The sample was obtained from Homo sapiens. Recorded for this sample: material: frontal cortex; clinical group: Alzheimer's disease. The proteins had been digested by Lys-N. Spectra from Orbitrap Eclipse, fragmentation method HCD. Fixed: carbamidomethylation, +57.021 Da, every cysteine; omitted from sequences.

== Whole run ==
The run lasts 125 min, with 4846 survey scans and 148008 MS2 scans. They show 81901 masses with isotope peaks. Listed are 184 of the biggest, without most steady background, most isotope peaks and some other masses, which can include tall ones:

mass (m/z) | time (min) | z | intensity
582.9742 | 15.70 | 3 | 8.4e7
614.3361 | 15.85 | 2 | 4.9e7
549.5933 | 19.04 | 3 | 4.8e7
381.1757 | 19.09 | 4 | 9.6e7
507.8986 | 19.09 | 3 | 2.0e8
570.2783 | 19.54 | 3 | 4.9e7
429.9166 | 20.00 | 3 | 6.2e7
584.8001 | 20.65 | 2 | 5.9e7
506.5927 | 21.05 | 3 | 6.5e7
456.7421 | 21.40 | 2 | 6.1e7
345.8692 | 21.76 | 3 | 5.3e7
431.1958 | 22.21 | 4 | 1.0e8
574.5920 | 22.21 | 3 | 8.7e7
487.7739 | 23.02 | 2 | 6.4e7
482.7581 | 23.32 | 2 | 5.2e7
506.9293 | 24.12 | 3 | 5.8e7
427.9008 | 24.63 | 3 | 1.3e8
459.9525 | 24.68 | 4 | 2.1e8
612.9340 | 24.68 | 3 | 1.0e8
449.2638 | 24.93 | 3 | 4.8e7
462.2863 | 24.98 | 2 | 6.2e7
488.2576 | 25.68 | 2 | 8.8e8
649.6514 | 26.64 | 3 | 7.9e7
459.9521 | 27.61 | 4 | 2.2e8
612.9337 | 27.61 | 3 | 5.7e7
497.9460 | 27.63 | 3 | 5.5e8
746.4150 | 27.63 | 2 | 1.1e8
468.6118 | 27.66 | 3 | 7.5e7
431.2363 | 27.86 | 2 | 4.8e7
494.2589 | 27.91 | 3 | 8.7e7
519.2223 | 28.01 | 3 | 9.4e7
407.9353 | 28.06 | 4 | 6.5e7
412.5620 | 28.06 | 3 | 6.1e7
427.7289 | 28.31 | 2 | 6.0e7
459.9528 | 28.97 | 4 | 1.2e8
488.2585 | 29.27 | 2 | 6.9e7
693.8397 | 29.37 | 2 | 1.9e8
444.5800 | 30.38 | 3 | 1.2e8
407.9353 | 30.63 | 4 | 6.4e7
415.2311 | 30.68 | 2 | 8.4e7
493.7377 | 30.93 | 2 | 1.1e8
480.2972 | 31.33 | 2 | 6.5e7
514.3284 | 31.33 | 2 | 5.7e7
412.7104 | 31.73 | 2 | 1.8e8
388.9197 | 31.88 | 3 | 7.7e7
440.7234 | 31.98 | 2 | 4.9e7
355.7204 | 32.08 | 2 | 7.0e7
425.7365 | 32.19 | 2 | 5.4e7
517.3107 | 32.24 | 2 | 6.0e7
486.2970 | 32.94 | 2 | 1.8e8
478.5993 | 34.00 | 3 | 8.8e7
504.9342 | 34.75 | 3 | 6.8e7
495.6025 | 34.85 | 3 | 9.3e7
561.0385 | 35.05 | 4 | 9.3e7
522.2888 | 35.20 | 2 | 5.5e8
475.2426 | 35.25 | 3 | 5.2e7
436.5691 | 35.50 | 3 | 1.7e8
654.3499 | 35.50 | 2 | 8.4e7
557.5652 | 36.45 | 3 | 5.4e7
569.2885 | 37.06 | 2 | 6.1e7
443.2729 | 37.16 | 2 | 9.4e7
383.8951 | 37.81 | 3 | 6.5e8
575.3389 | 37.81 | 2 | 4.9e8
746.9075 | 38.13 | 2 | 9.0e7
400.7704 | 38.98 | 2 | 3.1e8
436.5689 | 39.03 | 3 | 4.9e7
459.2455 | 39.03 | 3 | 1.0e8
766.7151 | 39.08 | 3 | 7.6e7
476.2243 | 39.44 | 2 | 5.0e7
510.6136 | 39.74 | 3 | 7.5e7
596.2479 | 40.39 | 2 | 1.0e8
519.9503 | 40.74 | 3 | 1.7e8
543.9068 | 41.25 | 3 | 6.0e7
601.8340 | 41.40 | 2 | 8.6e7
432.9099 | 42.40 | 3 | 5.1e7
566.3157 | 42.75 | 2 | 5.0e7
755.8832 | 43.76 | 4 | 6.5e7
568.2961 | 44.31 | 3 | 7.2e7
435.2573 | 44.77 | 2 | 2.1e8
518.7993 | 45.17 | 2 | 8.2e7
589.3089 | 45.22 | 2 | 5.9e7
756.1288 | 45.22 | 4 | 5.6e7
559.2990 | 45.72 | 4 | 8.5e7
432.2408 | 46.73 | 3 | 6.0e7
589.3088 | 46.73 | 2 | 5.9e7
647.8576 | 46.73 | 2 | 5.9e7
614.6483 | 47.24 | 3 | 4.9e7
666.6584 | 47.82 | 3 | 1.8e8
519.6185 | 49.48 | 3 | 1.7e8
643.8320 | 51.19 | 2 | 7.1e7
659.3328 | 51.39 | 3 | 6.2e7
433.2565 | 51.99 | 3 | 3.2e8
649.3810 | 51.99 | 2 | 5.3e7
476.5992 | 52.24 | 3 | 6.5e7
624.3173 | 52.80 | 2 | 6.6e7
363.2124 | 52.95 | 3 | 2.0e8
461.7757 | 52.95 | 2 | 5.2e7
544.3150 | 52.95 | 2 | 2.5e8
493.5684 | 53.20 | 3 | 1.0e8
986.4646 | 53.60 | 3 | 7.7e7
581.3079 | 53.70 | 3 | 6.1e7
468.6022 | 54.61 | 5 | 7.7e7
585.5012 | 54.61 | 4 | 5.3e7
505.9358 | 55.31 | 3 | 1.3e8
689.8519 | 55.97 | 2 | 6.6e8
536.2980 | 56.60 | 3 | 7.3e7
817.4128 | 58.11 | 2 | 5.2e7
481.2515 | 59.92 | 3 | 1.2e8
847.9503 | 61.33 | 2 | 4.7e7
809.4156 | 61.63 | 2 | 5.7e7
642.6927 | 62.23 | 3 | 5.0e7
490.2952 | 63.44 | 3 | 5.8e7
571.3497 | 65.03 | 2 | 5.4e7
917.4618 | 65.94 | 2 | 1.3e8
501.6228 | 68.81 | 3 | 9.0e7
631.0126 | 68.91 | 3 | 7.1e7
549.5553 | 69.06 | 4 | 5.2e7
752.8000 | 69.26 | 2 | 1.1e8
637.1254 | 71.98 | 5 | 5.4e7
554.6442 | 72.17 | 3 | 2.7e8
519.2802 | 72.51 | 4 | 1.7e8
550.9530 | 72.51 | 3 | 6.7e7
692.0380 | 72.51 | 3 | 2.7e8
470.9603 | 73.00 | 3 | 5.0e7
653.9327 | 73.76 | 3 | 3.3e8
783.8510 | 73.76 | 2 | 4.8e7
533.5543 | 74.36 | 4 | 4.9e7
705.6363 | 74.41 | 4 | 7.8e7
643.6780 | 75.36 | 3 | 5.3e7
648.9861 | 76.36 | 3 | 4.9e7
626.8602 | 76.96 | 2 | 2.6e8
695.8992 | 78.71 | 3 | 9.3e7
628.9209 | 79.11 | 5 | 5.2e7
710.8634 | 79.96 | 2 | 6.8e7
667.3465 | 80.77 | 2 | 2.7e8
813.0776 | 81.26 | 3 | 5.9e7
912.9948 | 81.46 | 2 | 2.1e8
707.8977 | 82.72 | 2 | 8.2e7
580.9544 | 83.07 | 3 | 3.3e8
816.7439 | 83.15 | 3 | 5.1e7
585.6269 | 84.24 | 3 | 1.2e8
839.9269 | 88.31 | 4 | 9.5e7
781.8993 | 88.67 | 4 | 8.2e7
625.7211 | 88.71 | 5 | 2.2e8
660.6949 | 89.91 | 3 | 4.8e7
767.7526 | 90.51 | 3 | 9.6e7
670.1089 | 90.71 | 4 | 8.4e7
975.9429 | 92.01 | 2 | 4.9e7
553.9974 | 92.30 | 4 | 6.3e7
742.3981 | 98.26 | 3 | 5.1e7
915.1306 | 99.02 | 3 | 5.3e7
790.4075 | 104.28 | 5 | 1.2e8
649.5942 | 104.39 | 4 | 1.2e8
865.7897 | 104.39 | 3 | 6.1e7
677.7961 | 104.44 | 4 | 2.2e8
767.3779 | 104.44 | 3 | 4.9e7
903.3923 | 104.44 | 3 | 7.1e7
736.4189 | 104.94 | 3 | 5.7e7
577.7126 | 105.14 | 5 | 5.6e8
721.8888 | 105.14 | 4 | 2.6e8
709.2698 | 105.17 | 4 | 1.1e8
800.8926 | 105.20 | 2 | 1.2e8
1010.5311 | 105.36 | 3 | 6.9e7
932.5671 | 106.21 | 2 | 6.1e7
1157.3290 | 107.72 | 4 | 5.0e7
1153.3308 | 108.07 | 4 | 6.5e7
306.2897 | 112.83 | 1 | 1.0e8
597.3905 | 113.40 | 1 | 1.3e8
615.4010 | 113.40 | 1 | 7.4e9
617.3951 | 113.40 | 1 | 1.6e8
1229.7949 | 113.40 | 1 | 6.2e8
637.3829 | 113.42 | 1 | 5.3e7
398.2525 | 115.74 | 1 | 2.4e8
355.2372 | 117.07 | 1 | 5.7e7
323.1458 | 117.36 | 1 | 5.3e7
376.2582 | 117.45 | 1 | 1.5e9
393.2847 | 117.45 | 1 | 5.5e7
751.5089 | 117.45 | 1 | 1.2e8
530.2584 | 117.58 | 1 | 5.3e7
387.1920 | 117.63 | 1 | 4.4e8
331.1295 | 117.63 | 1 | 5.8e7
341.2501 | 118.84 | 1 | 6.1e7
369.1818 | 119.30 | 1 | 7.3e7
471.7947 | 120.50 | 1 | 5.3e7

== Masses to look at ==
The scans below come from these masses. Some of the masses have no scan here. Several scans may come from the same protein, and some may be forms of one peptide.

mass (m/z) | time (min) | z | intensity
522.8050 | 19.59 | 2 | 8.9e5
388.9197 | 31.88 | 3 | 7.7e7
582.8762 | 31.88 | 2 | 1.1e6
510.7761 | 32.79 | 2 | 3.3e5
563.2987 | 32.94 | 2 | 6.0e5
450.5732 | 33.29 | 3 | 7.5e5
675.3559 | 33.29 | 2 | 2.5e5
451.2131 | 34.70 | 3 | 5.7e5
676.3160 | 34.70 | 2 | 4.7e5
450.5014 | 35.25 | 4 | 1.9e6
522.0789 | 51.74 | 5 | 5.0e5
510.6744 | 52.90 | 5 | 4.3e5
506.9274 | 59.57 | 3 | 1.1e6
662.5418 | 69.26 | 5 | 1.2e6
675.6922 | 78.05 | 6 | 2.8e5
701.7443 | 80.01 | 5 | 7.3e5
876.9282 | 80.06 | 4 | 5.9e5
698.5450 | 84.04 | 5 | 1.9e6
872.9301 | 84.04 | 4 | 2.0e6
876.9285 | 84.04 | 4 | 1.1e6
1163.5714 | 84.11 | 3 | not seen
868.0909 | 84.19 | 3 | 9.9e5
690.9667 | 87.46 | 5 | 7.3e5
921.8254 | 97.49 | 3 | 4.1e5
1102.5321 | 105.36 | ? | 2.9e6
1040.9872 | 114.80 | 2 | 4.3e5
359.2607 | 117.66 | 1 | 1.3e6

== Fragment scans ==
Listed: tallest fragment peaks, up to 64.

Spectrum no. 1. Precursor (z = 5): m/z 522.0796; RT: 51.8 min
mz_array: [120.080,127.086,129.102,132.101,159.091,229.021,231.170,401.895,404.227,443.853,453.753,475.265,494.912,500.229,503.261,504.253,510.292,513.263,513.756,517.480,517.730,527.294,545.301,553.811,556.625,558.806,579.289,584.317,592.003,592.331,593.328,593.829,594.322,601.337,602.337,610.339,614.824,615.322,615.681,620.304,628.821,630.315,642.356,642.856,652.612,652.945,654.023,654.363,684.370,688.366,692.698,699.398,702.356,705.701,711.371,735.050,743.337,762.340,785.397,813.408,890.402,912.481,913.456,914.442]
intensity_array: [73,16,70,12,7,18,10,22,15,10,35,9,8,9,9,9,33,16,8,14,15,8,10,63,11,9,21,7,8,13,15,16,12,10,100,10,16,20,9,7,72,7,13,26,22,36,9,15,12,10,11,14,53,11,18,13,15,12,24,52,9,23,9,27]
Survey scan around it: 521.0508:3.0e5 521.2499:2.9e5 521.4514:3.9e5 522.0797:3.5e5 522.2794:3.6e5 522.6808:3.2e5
Top candidate: KAGFAGDDAPRAVFPSIVGRPRHQG (confidence 99%)
From: Actin, cytoplasmic 2 (ACTG1, P63261) (or a close relative)
Peak identities:
- 602.34: y11^2
- 120.08: b3-H2O^2
- 628.82: b13^2
- 553.81: y10^2
- 702.36: b14^2
- 453.75: y8^2
- 510.29: y9^2
- 785.40: b16-H2O^2
- 401.90: y11^3
- 579.29: b12^2
- 711.37: y20^3
- 593.83: y11-NH3^2
- 404.23: b4
- 654.36: y18^3 M+1
- 593.33: y11-H2O^2
- 735.05: y21^3
- 762.34: b8
- 545.30: y10-NH3^2
- 615.68: y17^3
- 654.02: y18^3
- 475.27: b5
- 592.00: y16^3
- 620.30: b13-NH3^2

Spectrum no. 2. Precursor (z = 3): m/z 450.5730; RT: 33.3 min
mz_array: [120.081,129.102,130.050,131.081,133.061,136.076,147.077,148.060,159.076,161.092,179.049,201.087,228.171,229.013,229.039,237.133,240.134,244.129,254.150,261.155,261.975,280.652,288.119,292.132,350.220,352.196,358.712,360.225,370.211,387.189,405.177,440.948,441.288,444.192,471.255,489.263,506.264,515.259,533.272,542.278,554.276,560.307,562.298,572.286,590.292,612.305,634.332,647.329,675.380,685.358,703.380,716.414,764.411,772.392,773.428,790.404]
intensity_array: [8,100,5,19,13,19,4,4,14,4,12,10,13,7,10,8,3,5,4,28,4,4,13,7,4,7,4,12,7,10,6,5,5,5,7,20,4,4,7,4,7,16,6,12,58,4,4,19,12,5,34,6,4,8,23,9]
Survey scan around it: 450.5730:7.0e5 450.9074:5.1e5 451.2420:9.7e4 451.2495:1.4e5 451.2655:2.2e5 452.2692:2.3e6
Top candidate: KGPSYGLSAEVKN (confidence 99%)
From: Calponin-2 (CNN2, Q99439) (or a close relative)
Peak identities:
- 590.29: b6
- 703.38: b7
- 261.16: y2
- 489.26: y4
- 136.08: Imm-Y
- 647.33: y6
- 131.08: y2^2
- 560.31: y5
- 159.08: int(SA)
- 288.12: int(SAE)
- 228.17: int(VK)
- 133.06: y1
- 675.38: a7
- 360.23: y3
- 572.29: b6-H2O
- 201.09: int(AE)
- 387.19: b8-NH3^2
- 790.40: b8
- 772.39: b8-H2O
- 471.26: y4-H2O
- 370.21: b4
- 352.20: b7^2
- 533.27: b5
- 562.30: a6
- 405.18: int(GPSY)
- 244.13: y2-NH3
- 685.36: b7-H2O
- 515.26: b5-H2O
- 280.65: y5^2

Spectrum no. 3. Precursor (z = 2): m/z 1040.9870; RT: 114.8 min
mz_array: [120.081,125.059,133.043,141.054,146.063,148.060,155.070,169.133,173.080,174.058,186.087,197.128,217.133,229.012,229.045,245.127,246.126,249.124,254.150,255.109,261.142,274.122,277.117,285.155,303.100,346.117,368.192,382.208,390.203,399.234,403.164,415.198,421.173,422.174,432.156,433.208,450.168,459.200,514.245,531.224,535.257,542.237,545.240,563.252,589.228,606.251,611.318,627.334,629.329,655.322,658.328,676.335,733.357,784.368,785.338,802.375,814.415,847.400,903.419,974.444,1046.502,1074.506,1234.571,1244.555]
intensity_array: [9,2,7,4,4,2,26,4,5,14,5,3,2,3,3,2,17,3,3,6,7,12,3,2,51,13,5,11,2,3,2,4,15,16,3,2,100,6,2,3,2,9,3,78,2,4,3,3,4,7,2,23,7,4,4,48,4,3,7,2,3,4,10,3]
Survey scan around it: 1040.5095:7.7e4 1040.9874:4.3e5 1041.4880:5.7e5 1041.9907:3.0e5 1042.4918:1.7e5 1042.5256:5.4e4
Top candidate: [Acetyl]-MEFLLGNPFSTPVGQCLE (confidence 99%)
From: TOM1-like protein 2 (TOM1L2, Q6ZVM7)
Peak identities:
- 450.17: b3
- 563.25: b4
- 303.10: b2
- 802.38: y7
- 676.34: b5
- 246.13: int(CL-CO)
- 422.17: a3
- 421.17: y3
- 174.06: b1
- 346.12: int(GQC)
- 274.12: int(CL)
- 382.21: int(LGNP)
- 1234.57: y11
- 120.08: Imm-F
- 542.24: int(PVGQC)
- 133.04: Imm-C(cam)
- 261.14: y2
- 733.36: b6
- 655.32: int(PVGQCL)
- 903.42: y8
- 459.20: int(GQCL)
- 186.09: int(GQ)
- 629.33: int(PFSTPV)
- 606.25: y5
- 146.06: a1
- 784.37: y7-H2O
- 169.13: int(PV-CO)
- 847.40: b7
- 432.16: b3-H2O
- 249.12: int(EF-CO)
- 197.13: int(PV)
- 531.22: y4-H2O
- 254.15: int(PVG)
- 545.24: b4-H2O
- 277.12: int(EF)
- 535.26: a4
- 403.16: y3-H2O
- 148.06: y1
- 658.33: b5-H2O
- 217.13: int(PF-CO)
- 390.20: int(EFL)
- 285.16: int(LGN)
- 245.13: int(PF)
- 433.21: int(PFST)
- 589.23: y5-NH3

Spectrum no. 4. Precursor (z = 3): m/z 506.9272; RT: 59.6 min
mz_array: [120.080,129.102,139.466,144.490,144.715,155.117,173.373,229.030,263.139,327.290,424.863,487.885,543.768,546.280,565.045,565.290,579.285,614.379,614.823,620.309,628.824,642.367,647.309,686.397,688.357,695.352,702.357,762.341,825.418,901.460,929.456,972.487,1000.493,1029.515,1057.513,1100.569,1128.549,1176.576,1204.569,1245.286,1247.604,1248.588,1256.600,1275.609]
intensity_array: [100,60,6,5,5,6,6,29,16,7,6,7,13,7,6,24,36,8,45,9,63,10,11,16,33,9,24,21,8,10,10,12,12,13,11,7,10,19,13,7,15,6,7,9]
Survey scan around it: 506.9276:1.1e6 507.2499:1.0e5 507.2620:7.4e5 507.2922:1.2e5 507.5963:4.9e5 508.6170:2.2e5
Relative to scan 1, the neutral mass is about 1087.60 Da lighter. Shared peaks include that scan's b8, b12^2, b13^2 and b14^2.
Top candidate: KAGFAGDDAPRAVFP (confidence 99%)
From: Actin, cytoplasmic 2 (ACTG1, P63261) (or a close relative)
Peak identities:
- 120.08: b3-H2O^2
- 628.82: b13^2
- 579.29: b12^2
- 702.36: b14^2
- 762.34: b8
- 263.14: y2
- 686.40: y6
- 543.77: b11^2
- 647.31: b7
- 620.31: b13-NH3^2

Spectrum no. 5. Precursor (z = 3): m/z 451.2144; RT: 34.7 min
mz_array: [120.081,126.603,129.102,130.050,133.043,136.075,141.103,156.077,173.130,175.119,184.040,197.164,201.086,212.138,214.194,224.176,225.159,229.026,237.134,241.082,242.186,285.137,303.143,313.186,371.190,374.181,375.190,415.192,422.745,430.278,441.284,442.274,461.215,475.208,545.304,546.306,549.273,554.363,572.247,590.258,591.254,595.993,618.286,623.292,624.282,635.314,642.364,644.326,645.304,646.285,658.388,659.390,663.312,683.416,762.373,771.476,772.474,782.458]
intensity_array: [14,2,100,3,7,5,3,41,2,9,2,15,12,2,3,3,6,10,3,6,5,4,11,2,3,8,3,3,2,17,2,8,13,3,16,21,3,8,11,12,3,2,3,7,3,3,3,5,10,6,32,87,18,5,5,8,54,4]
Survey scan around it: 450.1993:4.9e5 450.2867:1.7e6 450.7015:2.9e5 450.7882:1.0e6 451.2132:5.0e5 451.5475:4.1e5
Top candidate: KYQEGGVESAFH (confidence 99%)
From: Macrophage-capping protein (CAPG, P40121)
Peak identities:
- 156.08: y1
- 663.31: b6
- 120.08: Imm-F
- 461.22: y4
- 590.26: y5
- 572.25: y5-H2O
- 303.14: y2
- 645.30: b6-H2O
- 374.18: y3
- 646.29: b6-NH3
- 762.37: b7
- 136.08: Imm-Y
- 285.14: y2-H2O
- 635.31: a6
- 549.27: b4

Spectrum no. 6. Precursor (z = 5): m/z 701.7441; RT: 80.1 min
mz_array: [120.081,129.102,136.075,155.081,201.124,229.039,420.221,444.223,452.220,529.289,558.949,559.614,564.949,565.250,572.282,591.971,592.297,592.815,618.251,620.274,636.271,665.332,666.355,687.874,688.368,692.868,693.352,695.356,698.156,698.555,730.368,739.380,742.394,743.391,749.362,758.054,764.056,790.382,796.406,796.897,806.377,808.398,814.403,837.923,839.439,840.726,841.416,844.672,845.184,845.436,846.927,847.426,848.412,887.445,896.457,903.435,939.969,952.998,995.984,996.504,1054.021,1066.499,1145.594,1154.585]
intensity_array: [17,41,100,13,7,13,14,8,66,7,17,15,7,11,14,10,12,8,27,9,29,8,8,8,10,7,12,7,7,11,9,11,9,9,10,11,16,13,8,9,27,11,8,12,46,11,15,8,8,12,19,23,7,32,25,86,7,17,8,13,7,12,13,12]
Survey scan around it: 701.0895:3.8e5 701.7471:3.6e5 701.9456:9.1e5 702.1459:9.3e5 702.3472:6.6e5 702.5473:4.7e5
Top candidate: KCDVDIRKDLYANTVLSGGTTMYPGIADRM[Oxidation]Q (confidence 99%)
From: Actin, cytoplasmic 2 (ACTG1, P63261) (or a close relative)
Peak identities:
- 136.08: Imm-Y
- 903.44: y8
- 452.22: y8^2
- 839.44: y8-CH4SO
- 887.45: b7
- 636.27: y5
- 806.38: y7
- 618.25: b5
- 896.46: b15^2
- 847.43: b14^2 M+1
- 846.93: b14^2
- 953.00: b16^2
- 420.22: y8-CH4SO^2
- 572.28: y5-CH4SO
- 996.50: b17^2
- 155.08: int(PG)
- 1145.59: b21-H2O^2
- 1066.50: y9
- 837.92: b14-H2O^2
- 1154.59: b21^2
- 565.25: y4
- 739.38: b12^2
- 749.36: y6
- 730.37: b12-H2O^2
- 444.22: b7^2
- 796.41: b13^2
- 564.95: b14^3
- 201.12: int(TV)
- 698.16: parent-H2O^5
- 695.36: b11-NH3^2

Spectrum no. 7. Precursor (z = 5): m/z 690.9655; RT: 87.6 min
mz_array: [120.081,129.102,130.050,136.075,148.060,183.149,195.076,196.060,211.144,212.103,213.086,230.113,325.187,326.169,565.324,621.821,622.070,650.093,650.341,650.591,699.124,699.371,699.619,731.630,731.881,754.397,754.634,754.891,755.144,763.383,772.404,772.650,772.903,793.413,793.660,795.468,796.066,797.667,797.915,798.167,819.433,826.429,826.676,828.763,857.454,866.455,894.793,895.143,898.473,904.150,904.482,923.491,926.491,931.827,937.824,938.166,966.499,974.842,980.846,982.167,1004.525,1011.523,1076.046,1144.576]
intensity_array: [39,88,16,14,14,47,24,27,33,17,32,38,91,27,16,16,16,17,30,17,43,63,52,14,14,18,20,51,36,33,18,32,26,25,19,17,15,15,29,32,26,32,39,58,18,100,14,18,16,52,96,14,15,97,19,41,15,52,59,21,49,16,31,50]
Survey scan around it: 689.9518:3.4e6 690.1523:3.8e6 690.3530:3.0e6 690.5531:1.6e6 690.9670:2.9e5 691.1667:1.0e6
Top candidate: KIWHHTFYNELRVAPEEHPVLLTEAPLNP (confidence 90%)
From: Actin, cytoplasmic 2 (ACTG1, P63261) (or a close relative)
Peak identities:
- 866.46: b21^3
- 904.48: y17-H2O^2
- 325.19: y3-H2O
- 980.85: b24^3
- 828.76: b20^3
- 904.15: b22^3
- 1144.58: b18^2
- 1004.53: b25^3
- 938.17: b23^3 M+1
- 120.08: Imm-F
- 230.11: y2
- 763.38: b18^3
- 213.09: y2-NH3
- 1076.05: b17^2
- 326.17: y3-NH3
- 819.43: y15-H2O^2
- 937.82: b23^3
- 212.10: y2-H2O
- 565.32: b4
- 898.47: b14^2
- 1011.52: b16^2
- 136.08: Imm-Y

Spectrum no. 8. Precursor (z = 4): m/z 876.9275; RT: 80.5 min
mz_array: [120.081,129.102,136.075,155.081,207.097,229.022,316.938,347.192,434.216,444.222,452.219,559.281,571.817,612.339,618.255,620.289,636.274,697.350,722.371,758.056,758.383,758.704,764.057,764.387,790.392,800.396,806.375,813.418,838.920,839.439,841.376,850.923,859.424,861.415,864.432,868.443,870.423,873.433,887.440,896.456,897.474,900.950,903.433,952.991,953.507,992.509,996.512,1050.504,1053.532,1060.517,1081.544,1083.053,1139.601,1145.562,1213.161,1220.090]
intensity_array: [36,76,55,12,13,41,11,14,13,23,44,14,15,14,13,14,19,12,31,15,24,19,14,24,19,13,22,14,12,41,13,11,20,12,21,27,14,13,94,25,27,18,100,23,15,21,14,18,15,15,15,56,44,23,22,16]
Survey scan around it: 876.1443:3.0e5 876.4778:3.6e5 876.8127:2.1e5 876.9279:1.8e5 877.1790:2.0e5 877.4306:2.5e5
The same neutral mass as scan 6, in a different charge state and at about the same time. A modification may sit on another residue here, which would move the fragments between the two sites. The peaks in common include that scan's b5, b7, b7^2, b15^2, b16^2 and b17^2.
Top candidate: KCDVDIRKDLYANTVLSGGTTM[Oxidation]YPGIADRMQ (confidence 90%)
From: Actin, cytoplasmic 2 (ACTG1, P63261) (or a close relative)
Peak identities:
- 887.44: b7
- 136.08: Imm-Y
- 896.46: b15^2
- 444.22: b7^2
- 1145.56: b21-H2O^2
- 952.99: b16^2
- 790.39: y7
- 1050.50: y9
- 1053.53: b19^2
- 996.51: b17^2
- 870.42: b7-NH3
- 620.29: y5
- 618.26: b5
- 873.43: b23^3
- 434.22: y3

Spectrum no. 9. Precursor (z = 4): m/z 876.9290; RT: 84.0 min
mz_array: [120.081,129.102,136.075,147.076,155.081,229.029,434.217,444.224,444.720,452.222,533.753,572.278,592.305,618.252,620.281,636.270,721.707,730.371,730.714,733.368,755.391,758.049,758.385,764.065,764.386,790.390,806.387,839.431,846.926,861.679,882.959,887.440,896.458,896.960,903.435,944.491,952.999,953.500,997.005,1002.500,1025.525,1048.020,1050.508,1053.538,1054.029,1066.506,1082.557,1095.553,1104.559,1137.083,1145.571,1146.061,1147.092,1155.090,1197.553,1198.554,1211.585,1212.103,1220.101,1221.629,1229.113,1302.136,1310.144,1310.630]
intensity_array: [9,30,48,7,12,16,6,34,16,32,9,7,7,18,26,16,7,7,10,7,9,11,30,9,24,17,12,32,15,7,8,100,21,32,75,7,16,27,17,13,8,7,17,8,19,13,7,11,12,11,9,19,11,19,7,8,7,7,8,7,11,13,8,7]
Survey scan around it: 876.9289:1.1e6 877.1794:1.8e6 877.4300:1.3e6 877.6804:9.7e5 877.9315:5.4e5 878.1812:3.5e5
The same neutral mass as scan 6, in a different charge state, but 4 min later. A modification may sit on another residue here, which would move the fragments between the two sites. The peaks in common include that scan's b5, b7, b7^2, b14^2, b15^2 and b16^2.
Top candidate: KCDVDIRKDLYANTVLSGGTTM[Oxidation]YPGIADRMQ (confidence 75%) / KCDVDIRKDLYANTVLSGGTTMYP[Oxidation]GIADRMQ (confidence 10%)
The site of the modification is ambiguous.
From: Actin, cytoplasmic 2 (ACTG1, P63261) (or a close relative)
Peak identities for the leading candidate:
- 887.44: b7
- 136.08: Imm-Y
- 444.22: b7^2
- 896.96: b15^2 M+1
- 953.50: b16^2 M+1
- 620.28: y5
- 896.46: b15^2
- 1146.06: b21-NH3^2
- 618.25: b5
- 1050.51: y9
- 790.39: y7
- 953.00: b16^2
- 846.93: b14^2
- 1095.55: b20-NH3^2
- 1145.57: b21-H2O^2
- 1053.54: b19^2
- 730.37: b12-H2O^2
- 147.08: y1
- 944.49: b16-NH3^2
- 733.37: y6
- 434.22: y3

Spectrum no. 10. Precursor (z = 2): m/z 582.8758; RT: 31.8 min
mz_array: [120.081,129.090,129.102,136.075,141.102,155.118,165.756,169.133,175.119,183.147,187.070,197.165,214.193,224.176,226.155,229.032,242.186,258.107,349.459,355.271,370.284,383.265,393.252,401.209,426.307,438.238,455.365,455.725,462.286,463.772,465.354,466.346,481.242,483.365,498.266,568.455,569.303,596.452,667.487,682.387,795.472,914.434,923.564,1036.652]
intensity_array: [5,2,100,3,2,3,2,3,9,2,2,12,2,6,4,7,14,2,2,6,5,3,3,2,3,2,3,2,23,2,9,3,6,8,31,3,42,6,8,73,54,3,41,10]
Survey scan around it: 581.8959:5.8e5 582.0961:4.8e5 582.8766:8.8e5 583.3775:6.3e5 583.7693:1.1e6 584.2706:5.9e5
Top candidate: KIKIIAPPER (confidence 99%)
From: Actin, cytoplasmic 2 (ACTG1, P63261) (or a close relative)
Peak identities:
- 682.39: y6
- 795.47: y7
- 569.30: y5
- 923.56: y8
- 498.27: y4
- 462.29: y8^2
- 242.19: b2
- 1036.65: y9
- 465.35: b4-H2O
- 175.12: y1
- 667.49: b6
- 483.37: b4
- 224.18: b2-H2O
- 596.45: b5
- 481.24: y4-NH3
- 355.27: int(IKI)
- 370.28: b3
- 426.31: int(KIIA)
- 568.46: a5
- 214.19: a2
- 401.21: y3

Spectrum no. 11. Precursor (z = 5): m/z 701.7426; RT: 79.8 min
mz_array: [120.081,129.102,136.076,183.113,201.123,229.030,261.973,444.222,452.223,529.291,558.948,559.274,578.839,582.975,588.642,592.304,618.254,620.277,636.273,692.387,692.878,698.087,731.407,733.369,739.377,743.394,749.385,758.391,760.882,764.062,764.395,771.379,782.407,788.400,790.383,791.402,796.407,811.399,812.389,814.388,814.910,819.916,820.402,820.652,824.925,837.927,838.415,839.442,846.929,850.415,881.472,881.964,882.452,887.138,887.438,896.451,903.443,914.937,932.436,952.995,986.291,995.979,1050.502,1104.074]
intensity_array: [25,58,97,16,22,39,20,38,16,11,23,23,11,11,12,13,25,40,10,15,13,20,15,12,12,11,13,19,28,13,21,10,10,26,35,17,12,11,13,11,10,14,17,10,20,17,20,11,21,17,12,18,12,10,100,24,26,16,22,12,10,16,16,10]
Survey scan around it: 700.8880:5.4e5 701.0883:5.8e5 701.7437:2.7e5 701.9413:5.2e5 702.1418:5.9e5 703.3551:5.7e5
The same neutral mass as scan 8, in a different charge state. Recurring here: scan 8's b5, b7, b7^2, b15^2, b16^2, y5, y7 and y9.
Top candidate: KCDVDIRKDLYANTVLSGGTTM[Oxidation]YPGIADRMQ (confidence 90%)
From: Actin, cytoplasmic 2 (ACTG1, P63261) (or a close relative)
Peak identities:
- 887.44: b7
- 136.08: Imm-Y
- 620.28: y5
- 444.22: b7^2
- 790.38: y7
- 618.25: b5
- 896.45: b15^2
- 846.93: b14^2
- 838.42: b14-NH3^2
- 837.93: b14-H2O^2
- 1050.50: y9
- 739.38: b12^2
- 796.41: b13^2
- 733.37: y6
- 953.00: b16^2
- 1104.07: b20^2

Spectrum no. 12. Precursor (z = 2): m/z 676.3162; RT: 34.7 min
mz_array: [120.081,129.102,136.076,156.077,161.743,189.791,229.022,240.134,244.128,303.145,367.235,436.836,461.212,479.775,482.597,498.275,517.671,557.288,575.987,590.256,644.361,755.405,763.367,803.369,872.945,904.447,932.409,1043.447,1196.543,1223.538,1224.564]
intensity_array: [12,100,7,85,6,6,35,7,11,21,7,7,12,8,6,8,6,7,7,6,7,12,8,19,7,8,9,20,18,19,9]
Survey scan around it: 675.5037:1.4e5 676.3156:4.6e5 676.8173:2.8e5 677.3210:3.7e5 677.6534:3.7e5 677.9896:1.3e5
The same neutral mass as scan 5, at another charge and at about the same time. The peaks in common include that scan's y1, y2, y4 and y5.
Top candidate: KYQEGGVESAFH (confidence 99%)
From: Macrophage-capping protein (CAPG, P40121)
Peak identities:
- 156.08: y1
- 303.15: y2
- 1043.45: y10-NH3
- 803.37: y8
- 1223.54: y11
- 1196.54: b11
- 461.21: y4
- 120.08: Imm-F
- 932.41: y9
- 136.08: Imm-Y
- 590.26: y5

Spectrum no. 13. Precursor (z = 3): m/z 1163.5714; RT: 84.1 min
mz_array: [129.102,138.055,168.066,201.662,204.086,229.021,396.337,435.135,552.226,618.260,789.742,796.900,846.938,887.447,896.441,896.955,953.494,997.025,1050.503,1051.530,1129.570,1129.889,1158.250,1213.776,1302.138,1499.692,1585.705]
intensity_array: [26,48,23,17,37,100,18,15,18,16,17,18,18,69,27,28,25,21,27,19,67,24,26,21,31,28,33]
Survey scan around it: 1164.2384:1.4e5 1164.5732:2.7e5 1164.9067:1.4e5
Relative to scan 11, the neutral mass is about 15.98 Da lighter. Recurring here: that scan's b5, b7, b14^2, b15^2 and y9.
Top candidate: KCDVDIRKDLYANTVLSGGTTMYPGIADRMQ (confidence 60%)
From: Actin, cytoplasmic 2 (ACTG1, P63261) (or a close relative), if the peptide is right
Peak identities:
- 887.45: b7
- 896.44: b15^2
- 1050.50: y9
- 846.94: b14^2
- 618.26: b5

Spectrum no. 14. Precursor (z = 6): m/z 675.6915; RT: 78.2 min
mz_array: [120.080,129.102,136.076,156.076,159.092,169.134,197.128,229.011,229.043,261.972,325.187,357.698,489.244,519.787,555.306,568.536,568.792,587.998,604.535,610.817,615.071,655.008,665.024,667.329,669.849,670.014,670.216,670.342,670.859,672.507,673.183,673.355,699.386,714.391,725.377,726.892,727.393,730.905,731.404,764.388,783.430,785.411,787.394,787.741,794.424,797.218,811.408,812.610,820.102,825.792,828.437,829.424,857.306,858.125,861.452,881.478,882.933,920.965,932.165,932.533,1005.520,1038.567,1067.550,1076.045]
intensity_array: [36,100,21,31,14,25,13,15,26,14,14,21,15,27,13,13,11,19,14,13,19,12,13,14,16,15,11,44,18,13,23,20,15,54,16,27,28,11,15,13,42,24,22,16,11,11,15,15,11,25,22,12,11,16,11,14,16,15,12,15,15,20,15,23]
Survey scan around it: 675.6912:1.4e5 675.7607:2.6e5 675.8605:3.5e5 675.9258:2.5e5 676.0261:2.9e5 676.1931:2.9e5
Top candidate: KIWHHTFYNELRVAPEEHPVLLTEAPLNPKANRE (confidence 90%)
From: Actin, cytoplasmic 2 (ACTG1, P63261) (or a close relative)
Peak identities:
- 714.39: y6
- 670.34: y12^2
- 783.43: y14^2
- 120.08: Imm-F
- 727.39: y13^2 M+1
- 726.89: y13^2
- 519.79: y9^2
- 785.41: b6-H2O
- 1076.05: b17^2
- 828.44: y7
- 136.08: Imm-Y
- 357.70: y6^2
- 1038.57: y9
- 588.00: y16^3
- 489.24: y4
- 811.41: y7-NH3
- 159.09: Imm-W
- 325.19: int(PLN)
- 610.82: y11-H2O^2
- 555.31: y10^2

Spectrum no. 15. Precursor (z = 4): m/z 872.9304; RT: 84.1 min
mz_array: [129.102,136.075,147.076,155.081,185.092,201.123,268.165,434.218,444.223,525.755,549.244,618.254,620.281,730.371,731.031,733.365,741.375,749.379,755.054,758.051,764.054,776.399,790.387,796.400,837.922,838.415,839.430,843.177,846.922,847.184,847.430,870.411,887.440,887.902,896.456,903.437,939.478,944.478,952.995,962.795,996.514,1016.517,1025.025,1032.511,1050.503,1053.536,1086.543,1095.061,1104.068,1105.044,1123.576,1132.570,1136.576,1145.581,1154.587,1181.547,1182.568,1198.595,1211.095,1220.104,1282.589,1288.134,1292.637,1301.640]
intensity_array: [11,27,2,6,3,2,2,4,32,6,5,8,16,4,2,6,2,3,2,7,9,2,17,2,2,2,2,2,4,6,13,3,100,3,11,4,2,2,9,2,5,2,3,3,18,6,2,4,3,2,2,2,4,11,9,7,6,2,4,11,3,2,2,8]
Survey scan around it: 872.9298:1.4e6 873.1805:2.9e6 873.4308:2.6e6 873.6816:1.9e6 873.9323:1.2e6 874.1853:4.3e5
Against scan 11, the neutral mass is about 15.98 Da lighter. The peaks in common include that scan's b14^2, b15^2, b16^2, b20^2, y5, y6, y7 and y9.
Top candidate: KCDVDIRKDLYANTVLSGGTTMYPGIADRMQ (confidence 99%)
From: Actin, cytoplasmic 2 (ACTG1, P63261) (or a close relative)
Peak identities:
- 887.44: b7
- 444.22: b7^2
- 136.08: Imm-Y
- 1050.50: y9
- 790.39: y7
- 620.28: y5
- 1145.58: b21-H2O^2
- 896.46: b15^2
- 1220.10: b22^2
- 953.00: b16^2
- 1154.59: b21^2
- 618.25: b5
- 1301.64: b23^2
- 1181.55: y10
- 155.08: int(PG)
- 1053.54: b19^2
- 525.76: y9^2
- 733.37: y6
- 996.51: b17^2
- 549.24: y4
- 1095.06: b20-H2O^2
- 434.22: y3
- 846.92: b14^2
- 1211.10: b22-H2O^2
- 730.37: b12-H2O^2
- 870.41: b7-NH3
- 1104.07: b20^2
- 1282.59: y11
- 1025.03: b18^2
- 944.48: b16-NH3^2
- 147.08: y1
- 268.17: int(PGI)
- 1292.64: b23-H2O^2
- 838.42: b14-NH3^2
- 796.40: b13^2
- 1016.52: b18-NH3^2
- 201.12: int(TV)
- 837.92: b14-H2O^2

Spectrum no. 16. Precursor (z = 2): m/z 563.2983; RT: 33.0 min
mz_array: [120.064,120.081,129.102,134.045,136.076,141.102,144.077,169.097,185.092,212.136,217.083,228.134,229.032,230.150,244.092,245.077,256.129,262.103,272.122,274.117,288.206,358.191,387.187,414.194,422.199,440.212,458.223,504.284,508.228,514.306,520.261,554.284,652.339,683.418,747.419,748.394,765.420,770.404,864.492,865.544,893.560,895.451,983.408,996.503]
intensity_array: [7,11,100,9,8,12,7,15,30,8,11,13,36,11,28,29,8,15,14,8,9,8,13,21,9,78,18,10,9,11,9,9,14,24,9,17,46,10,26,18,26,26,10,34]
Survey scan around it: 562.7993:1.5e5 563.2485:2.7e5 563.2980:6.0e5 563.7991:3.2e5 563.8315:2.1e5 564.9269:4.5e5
Top candidate: KNNPPTIVQD (confidence 90%)
From: TOM1-like protein 2 (TOM1L2, Q6ZVM7)
Peak identities:
- 765.42: b7
- 245.08: y2-NH3
- 244.09: y2-H2O
- 864.49: b8
- 748.39: b7-NH3
- 262.10: y2
- 652.34: b6
- 747.42: b7-H2O
- 134.05: y1

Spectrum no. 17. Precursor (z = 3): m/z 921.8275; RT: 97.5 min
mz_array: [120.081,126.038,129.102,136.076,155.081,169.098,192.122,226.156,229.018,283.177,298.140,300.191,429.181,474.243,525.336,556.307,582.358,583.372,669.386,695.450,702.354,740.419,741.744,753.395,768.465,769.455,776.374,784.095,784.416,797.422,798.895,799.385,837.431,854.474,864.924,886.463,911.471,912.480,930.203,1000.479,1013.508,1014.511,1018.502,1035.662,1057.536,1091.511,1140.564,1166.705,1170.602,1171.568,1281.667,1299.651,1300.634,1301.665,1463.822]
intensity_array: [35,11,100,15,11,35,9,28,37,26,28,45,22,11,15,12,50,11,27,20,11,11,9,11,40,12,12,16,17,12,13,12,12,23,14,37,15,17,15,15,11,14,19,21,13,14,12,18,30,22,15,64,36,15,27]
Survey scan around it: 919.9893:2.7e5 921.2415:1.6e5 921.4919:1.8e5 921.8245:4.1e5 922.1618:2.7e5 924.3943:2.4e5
Top candidate: KAQVEIVTDGEEPAEMIQVLGPKPAL selected as M+1 (confidence 90%)
From: Macrophage-capping protein (CAPG, P40121)
Peak identities:
- 1299.65: b12
- 582.36: y6
- 300.19: y3
- 768.47: b7
- 1170.60: b11
- 298.14: int(EPA)
- 1463.82: y14
- 669.39: b6
- 283.18: int(GPK)
- 429.18: int(PAEM)
- 1035.66: y10
- 695.45: y7
- 1166.71: y11
- 525.34: y5
- 798.90: b15^2
- 556.31: b5

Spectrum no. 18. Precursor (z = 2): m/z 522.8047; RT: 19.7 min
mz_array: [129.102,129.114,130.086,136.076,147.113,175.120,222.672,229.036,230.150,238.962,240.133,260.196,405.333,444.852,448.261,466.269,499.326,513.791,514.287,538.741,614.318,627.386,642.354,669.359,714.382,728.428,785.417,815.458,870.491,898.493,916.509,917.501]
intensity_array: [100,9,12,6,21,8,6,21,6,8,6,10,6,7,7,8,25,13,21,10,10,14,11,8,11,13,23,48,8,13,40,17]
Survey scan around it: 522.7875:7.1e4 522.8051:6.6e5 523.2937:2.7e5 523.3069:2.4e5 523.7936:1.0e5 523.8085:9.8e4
Top candidate: KTSTGAPAAIK (confidence 99%)
From: Macrophage-capping protein (CAPG, P40121)
Peak identities:
- 129.10: y1-H2O
- 815.46: y9
- 916.51: y10
- 499.33: y5
- 785.42: b9
- 514.29: parent-NH3^2
- 147.11: y1
- 627.39: y7
- 513.79: parent-H2O^2
- 728.43: y8
- 898.49: b10
- 130.09: y1-NH3
- 714.38: b8
- 260.20: y2
- 240.13: int(APA)
- 230.15: b2

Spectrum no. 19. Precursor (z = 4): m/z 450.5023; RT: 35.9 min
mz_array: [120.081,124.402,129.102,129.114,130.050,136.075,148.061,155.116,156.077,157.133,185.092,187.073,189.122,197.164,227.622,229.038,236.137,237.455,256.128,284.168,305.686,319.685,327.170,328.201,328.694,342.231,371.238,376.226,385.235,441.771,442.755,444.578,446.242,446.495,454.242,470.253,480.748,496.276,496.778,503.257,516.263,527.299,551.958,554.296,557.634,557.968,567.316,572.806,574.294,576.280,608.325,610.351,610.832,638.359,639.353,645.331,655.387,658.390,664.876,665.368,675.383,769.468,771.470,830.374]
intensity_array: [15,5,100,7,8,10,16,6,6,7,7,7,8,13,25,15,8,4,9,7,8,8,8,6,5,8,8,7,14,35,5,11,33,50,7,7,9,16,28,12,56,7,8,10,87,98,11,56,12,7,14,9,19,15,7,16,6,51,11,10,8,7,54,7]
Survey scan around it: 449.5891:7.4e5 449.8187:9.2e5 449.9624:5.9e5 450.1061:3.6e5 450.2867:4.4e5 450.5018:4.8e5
Top candidate: KARDLALAIRDSERQG (confidence 90%)
From: Macrophage-capping protein (CAPG, P40121)
Peak identities:
- 557.97: y15^3 M+1
- 557.63: y15^3
- 516.26: y9^2
- 572.81: y10^2
- 446.50: parent-NH3^4 M+1
- 446.24: parent-NH3^4
- 227.62: b4-NH3^2
- 638.36: b6-NH3
- 608.33: y11^2
- 664.88: y12^2
- 567.32: b5-NH3
- 480.75: y8^2
- 236.14: b4^2
- 319.69: b6-NH3^2
- 284.17: b5-NH3^2
- 129.11: Imm-R
- 576.28: y5
- 830.37: y7-NH3
- 187.07: y2-NH3
- 376.23: b7-NH3^2
- 454.24: b4-NH3
- 655.39: b6
- 328.20: b6^2

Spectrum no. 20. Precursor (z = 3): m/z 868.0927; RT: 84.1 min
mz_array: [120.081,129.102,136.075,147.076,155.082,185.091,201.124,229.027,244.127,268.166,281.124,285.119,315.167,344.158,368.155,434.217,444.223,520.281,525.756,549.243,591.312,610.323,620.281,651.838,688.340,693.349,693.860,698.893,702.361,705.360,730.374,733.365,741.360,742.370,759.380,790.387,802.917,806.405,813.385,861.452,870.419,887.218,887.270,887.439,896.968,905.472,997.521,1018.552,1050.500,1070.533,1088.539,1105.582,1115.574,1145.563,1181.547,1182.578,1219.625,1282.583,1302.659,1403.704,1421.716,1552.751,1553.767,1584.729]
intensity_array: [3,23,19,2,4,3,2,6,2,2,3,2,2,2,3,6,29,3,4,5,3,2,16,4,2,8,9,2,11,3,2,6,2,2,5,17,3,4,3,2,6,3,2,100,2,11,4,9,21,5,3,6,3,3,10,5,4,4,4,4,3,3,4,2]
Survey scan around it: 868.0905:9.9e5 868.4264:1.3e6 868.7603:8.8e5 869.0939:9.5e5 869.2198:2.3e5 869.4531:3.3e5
Relative to scan 15, this peptide measures about 886.44 Da lighter. Shared peaks include that scan's y4, y5, y6, y7, y9, y9^2, y10 and y11. Shifted by that mass, divided by the ion's charge: that scan's b19^2 to 610.32 (b12^2 here).
Top candidate: KDLYANTVLSGGTTMYPGIADRMQ (confidence 99%)
From: Actin, cytoplasmic 2 (ACTG1, P63261) (or a close relative)
Peak identities:
- 887.44: y8
- 444.22: y8^2
- 1050.50: y9
- 136.08: Imm-Y
- 790.39: y7
- 620.28: y5
- 905.47: b8
- 702.36: b14-H2O^2
- 1181.55: y10
- 1018.55: b9
- 434.22: y3
- 1105.58: b10
- 870.42: y8-NH3
- 733.37: y6
- 549.24: y4
- 1403.70: b14-H2O
- 155.08: int(PG)
- 525.76: y9^2
- 806.41: b7
- 651.84: b13-H2O^2
- 1553.77: b15 M+1
- 1282.58: y11
- 1219.63: b12
- 1302.66: b13-H2O
- 1421.72: b14
- 591.31: b5
- 705.36: b6
- 1145.56: b11-NH3
- 520.28: b4
- 1552.75: b15
- 244.13: b2
- 147.08: y1
- 688.34: b6-NH3
- 201.12: int(TV)
- 1584.73: y15
- 610.32: b12^2
- 268.17: int(PGI)
- 315.17: int(NTV)

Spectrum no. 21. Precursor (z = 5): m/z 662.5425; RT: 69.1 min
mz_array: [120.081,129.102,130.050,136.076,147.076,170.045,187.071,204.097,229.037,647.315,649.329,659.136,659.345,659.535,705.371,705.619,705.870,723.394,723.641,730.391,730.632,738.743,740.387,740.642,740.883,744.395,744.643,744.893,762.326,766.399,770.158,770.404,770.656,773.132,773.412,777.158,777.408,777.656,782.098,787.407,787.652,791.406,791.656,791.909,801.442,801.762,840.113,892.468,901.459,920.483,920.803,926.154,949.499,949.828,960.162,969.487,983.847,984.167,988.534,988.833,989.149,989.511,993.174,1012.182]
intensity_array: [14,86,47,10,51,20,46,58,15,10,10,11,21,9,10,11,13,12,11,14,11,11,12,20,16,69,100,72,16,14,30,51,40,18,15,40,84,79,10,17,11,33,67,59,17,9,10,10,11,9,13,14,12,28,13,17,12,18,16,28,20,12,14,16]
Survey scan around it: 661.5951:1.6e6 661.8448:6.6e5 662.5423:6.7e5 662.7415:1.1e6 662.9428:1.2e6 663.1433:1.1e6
Top candidate: KAGFAGDDAPRAVFPSIVGRPRHQGVMVGMGQ (confidence 60%)
From: Actin, cytoplasmic 2 (ACTG1, P63261) (or a close relative), if the peptide is right
Peak identities:
- 204.10: y2
- 147.08: y1
- 130.05: y1-NH3
- 187.07: y2-NH3
- 120.08: b3-H2O^2
- 659.14: parent-NH3^5
- 647.32: b7
- 801.76: b23^3

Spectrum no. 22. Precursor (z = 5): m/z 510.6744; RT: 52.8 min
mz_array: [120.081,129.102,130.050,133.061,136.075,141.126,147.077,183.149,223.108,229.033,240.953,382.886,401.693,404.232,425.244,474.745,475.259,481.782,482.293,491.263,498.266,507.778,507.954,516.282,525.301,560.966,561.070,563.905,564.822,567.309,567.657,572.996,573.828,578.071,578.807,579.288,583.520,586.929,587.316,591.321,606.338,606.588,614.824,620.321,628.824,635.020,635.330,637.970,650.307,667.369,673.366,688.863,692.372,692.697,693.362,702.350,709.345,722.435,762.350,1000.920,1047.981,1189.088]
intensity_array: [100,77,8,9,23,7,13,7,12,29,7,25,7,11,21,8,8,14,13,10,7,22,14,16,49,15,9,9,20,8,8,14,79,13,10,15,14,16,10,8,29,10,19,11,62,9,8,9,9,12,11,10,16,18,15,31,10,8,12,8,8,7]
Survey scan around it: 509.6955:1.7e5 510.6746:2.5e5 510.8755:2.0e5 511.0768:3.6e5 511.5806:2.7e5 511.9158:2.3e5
Compared with scan 1, the neutral mass is about 57.03 Da lighter. Recurring here: scan 1's b4, b5, b8, b12^2, b13^2 and b14^2. Moved by the same mass, divided by the ion's charge: that scan's y8^2 to 425.24 (y7^2 here), y9^2 to 481.78 (y8^2 here), y10^2 to 525.30 (y9^2 here), y11^2 to 573.83 (y10^2 here), y11^3 to 382.89 (y10^3 here).
Top candidate: KAGFAGDDAPRAVFPSIVGRPRHQ (confidence 99%)
From: Actin, cytoplasmic 2 (ACTG1, P63261) (or a close relative)
Peak identities:
- 120.08: b3-H2O^2
- 573.83: y10^2
- 628.82: b13^2
- 525.30: y9^2
- 702.35: b14^2
- 382.89: y10^3
- 425.24: y7^2
- 564.82: y10-H2O^2
- 692.37: y19^3
- 693.36: b14-H2O^2
- 579.29: b12^2
- 481.78: y8^2
- 573.00: y15^3
- 147.08: y1
- 762.35: b8
- 620.32: b13-NH3^2
- 673.37: y18^3
- 404.23: b4
- 635.02: y17^3
- 130.05: y1-NH3
- 475.26: b5

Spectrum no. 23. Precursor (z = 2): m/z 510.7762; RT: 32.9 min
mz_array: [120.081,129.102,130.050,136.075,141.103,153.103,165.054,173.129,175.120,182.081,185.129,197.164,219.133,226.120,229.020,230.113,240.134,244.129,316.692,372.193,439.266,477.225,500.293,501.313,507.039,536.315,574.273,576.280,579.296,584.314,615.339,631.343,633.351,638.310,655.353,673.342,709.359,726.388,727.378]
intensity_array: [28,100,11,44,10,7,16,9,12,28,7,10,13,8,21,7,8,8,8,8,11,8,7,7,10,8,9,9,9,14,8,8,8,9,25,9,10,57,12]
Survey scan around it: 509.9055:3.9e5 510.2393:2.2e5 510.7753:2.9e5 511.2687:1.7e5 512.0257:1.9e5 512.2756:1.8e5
Top candidate: KANAQAAALY (confidence 90%)
From: Macrophage-capping protein (CAPG, P40121)
Peak identities:
- 726.39: b8
- 136.08: Imm-Y
- 182.08: y1
- 655.35: b7
- 584.31: b6
- 709.36: b8-NH3

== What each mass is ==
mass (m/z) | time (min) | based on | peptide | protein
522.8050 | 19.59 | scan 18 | KTSTGAPAAIK | CAPG
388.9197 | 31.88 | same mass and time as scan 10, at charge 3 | KIKIIAPPER | ACTG1 (or a close relative)
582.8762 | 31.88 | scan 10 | KIKIIAPPER | ACTG1 (or a close relative)
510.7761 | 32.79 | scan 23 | KANAQAAALY | CAPG
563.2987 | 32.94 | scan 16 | KNNPPTIVQD | TOM1L2
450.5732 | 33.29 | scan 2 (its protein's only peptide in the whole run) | KGPSYGLSAEVKN | CNN2 (or a close relative) (rests on one peptide)
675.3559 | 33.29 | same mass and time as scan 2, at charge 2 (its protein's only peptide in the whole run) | KGPSYGLSAEVKN | CNN2 (or a close relative) (rests on one peptide)
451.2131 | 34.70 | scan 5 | KYQEGGVESAFH | CAPG
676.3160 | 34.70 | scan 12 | KYQEGGVESAFH | CAPG
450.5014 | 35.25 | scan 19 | KARDLALAIRDSERQG | CAPG
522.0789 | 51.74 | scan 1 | KAGFAGDDAPRAVFPSIVGRPRHQG | ACTG1 (or a close relative)
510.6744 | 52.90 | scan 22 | KAGFAGDDAPRAVFPSIVGRPRHQ | ACTG1 (or a close relative)
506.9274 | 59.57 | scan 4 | KAGFAGDDAPRAVFP | ACTG1 (or a close relative)
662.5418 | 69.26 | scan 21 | KAGFAGDDAPRAVFPSIVGRPRHQGVMVGMGQ (uncertain) | ACTG1 (or a close relative), if the peptide is right
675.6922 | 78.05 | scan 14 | KIWHHTFYNELRVAPEEHPVLLTEAPLNPKANRE | ACTG1 (or a close relative)
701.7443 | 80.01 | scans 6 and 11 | KCDVDIRKDLYANTVLSGGTTMYPGIADRM[Oxidation]Q | ACTG1 (or a close relative)
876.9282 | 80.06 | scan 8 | KCDVDIRKDLYANTVLSGGTTM[Oxidation]YPGIADRMQ | ACTG1 (or a close relative)
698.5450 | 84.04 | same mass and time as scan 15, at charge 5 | KCDVDIRKDLYANTVLSGGTTMYPGIADRMQ | ACTG1 (or a close relative)
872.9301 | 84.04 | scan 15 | KCDVDIRKDLYANTVLSGGTTMYPGIADRMQ | ACTG1 (or a close relative)
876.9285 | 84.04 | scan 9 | KCDVDIRKDLYANTVLSGGTTM[Oxidation]YPGIADRMQ (site uncertain) | ACTG1 (or a close relative)
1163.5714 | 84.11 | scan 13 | KCDVDIRKDLYANTVLSGGTTMYPGIADRMQ (uncertain) | ACTG1 (or a close relative), if the peptide is right
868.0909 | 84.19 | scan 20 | KDLYANTVLSGGTTMYPGIADRMQ | ACTG1 (or a close relative)
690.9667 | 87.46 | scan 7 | KIWHHTFYNELRVAPEEHPVLLTEAPLNP | ACTG1 (or a close relative)
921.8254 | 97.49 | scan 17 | KAQVEIVTDGEEPAEMIQVLGPKPAL selected as M+1 | CAPG
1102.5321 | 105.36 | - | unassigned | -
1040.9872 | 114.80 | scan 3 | [Acetyl]-MEFLLGNPFSTPVGQCLE | TOM1L2
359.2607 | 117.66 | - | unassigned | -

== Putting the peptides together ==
- Scans 1, 4, 6, 7, 8, 9, 10, 11, 14, 15, 20 and 22: 8 peptides of Actin, cytoplasmic 2 (ACTG1, P63261). These scans cover residues 18-42, 84-117, 284-314 and 326-335 of its 375 residues. Each could also come from a close relative. Scans 13 and 21 may belong here too.
- Scans 3 and 16: 2 peptides of TOM1-like protein 2 (TOM1L2, Q6ZVM7). These scans cover residues 1-18 and 106-115 of its 507 residues.
- Scans 5, 12, 17, 18, 19 and 23: 5 peptides of Macrophage-capping protein (CAPG, P40121). These scans cover residues 115-137, 189-230 and 243-252 of its 348 residues.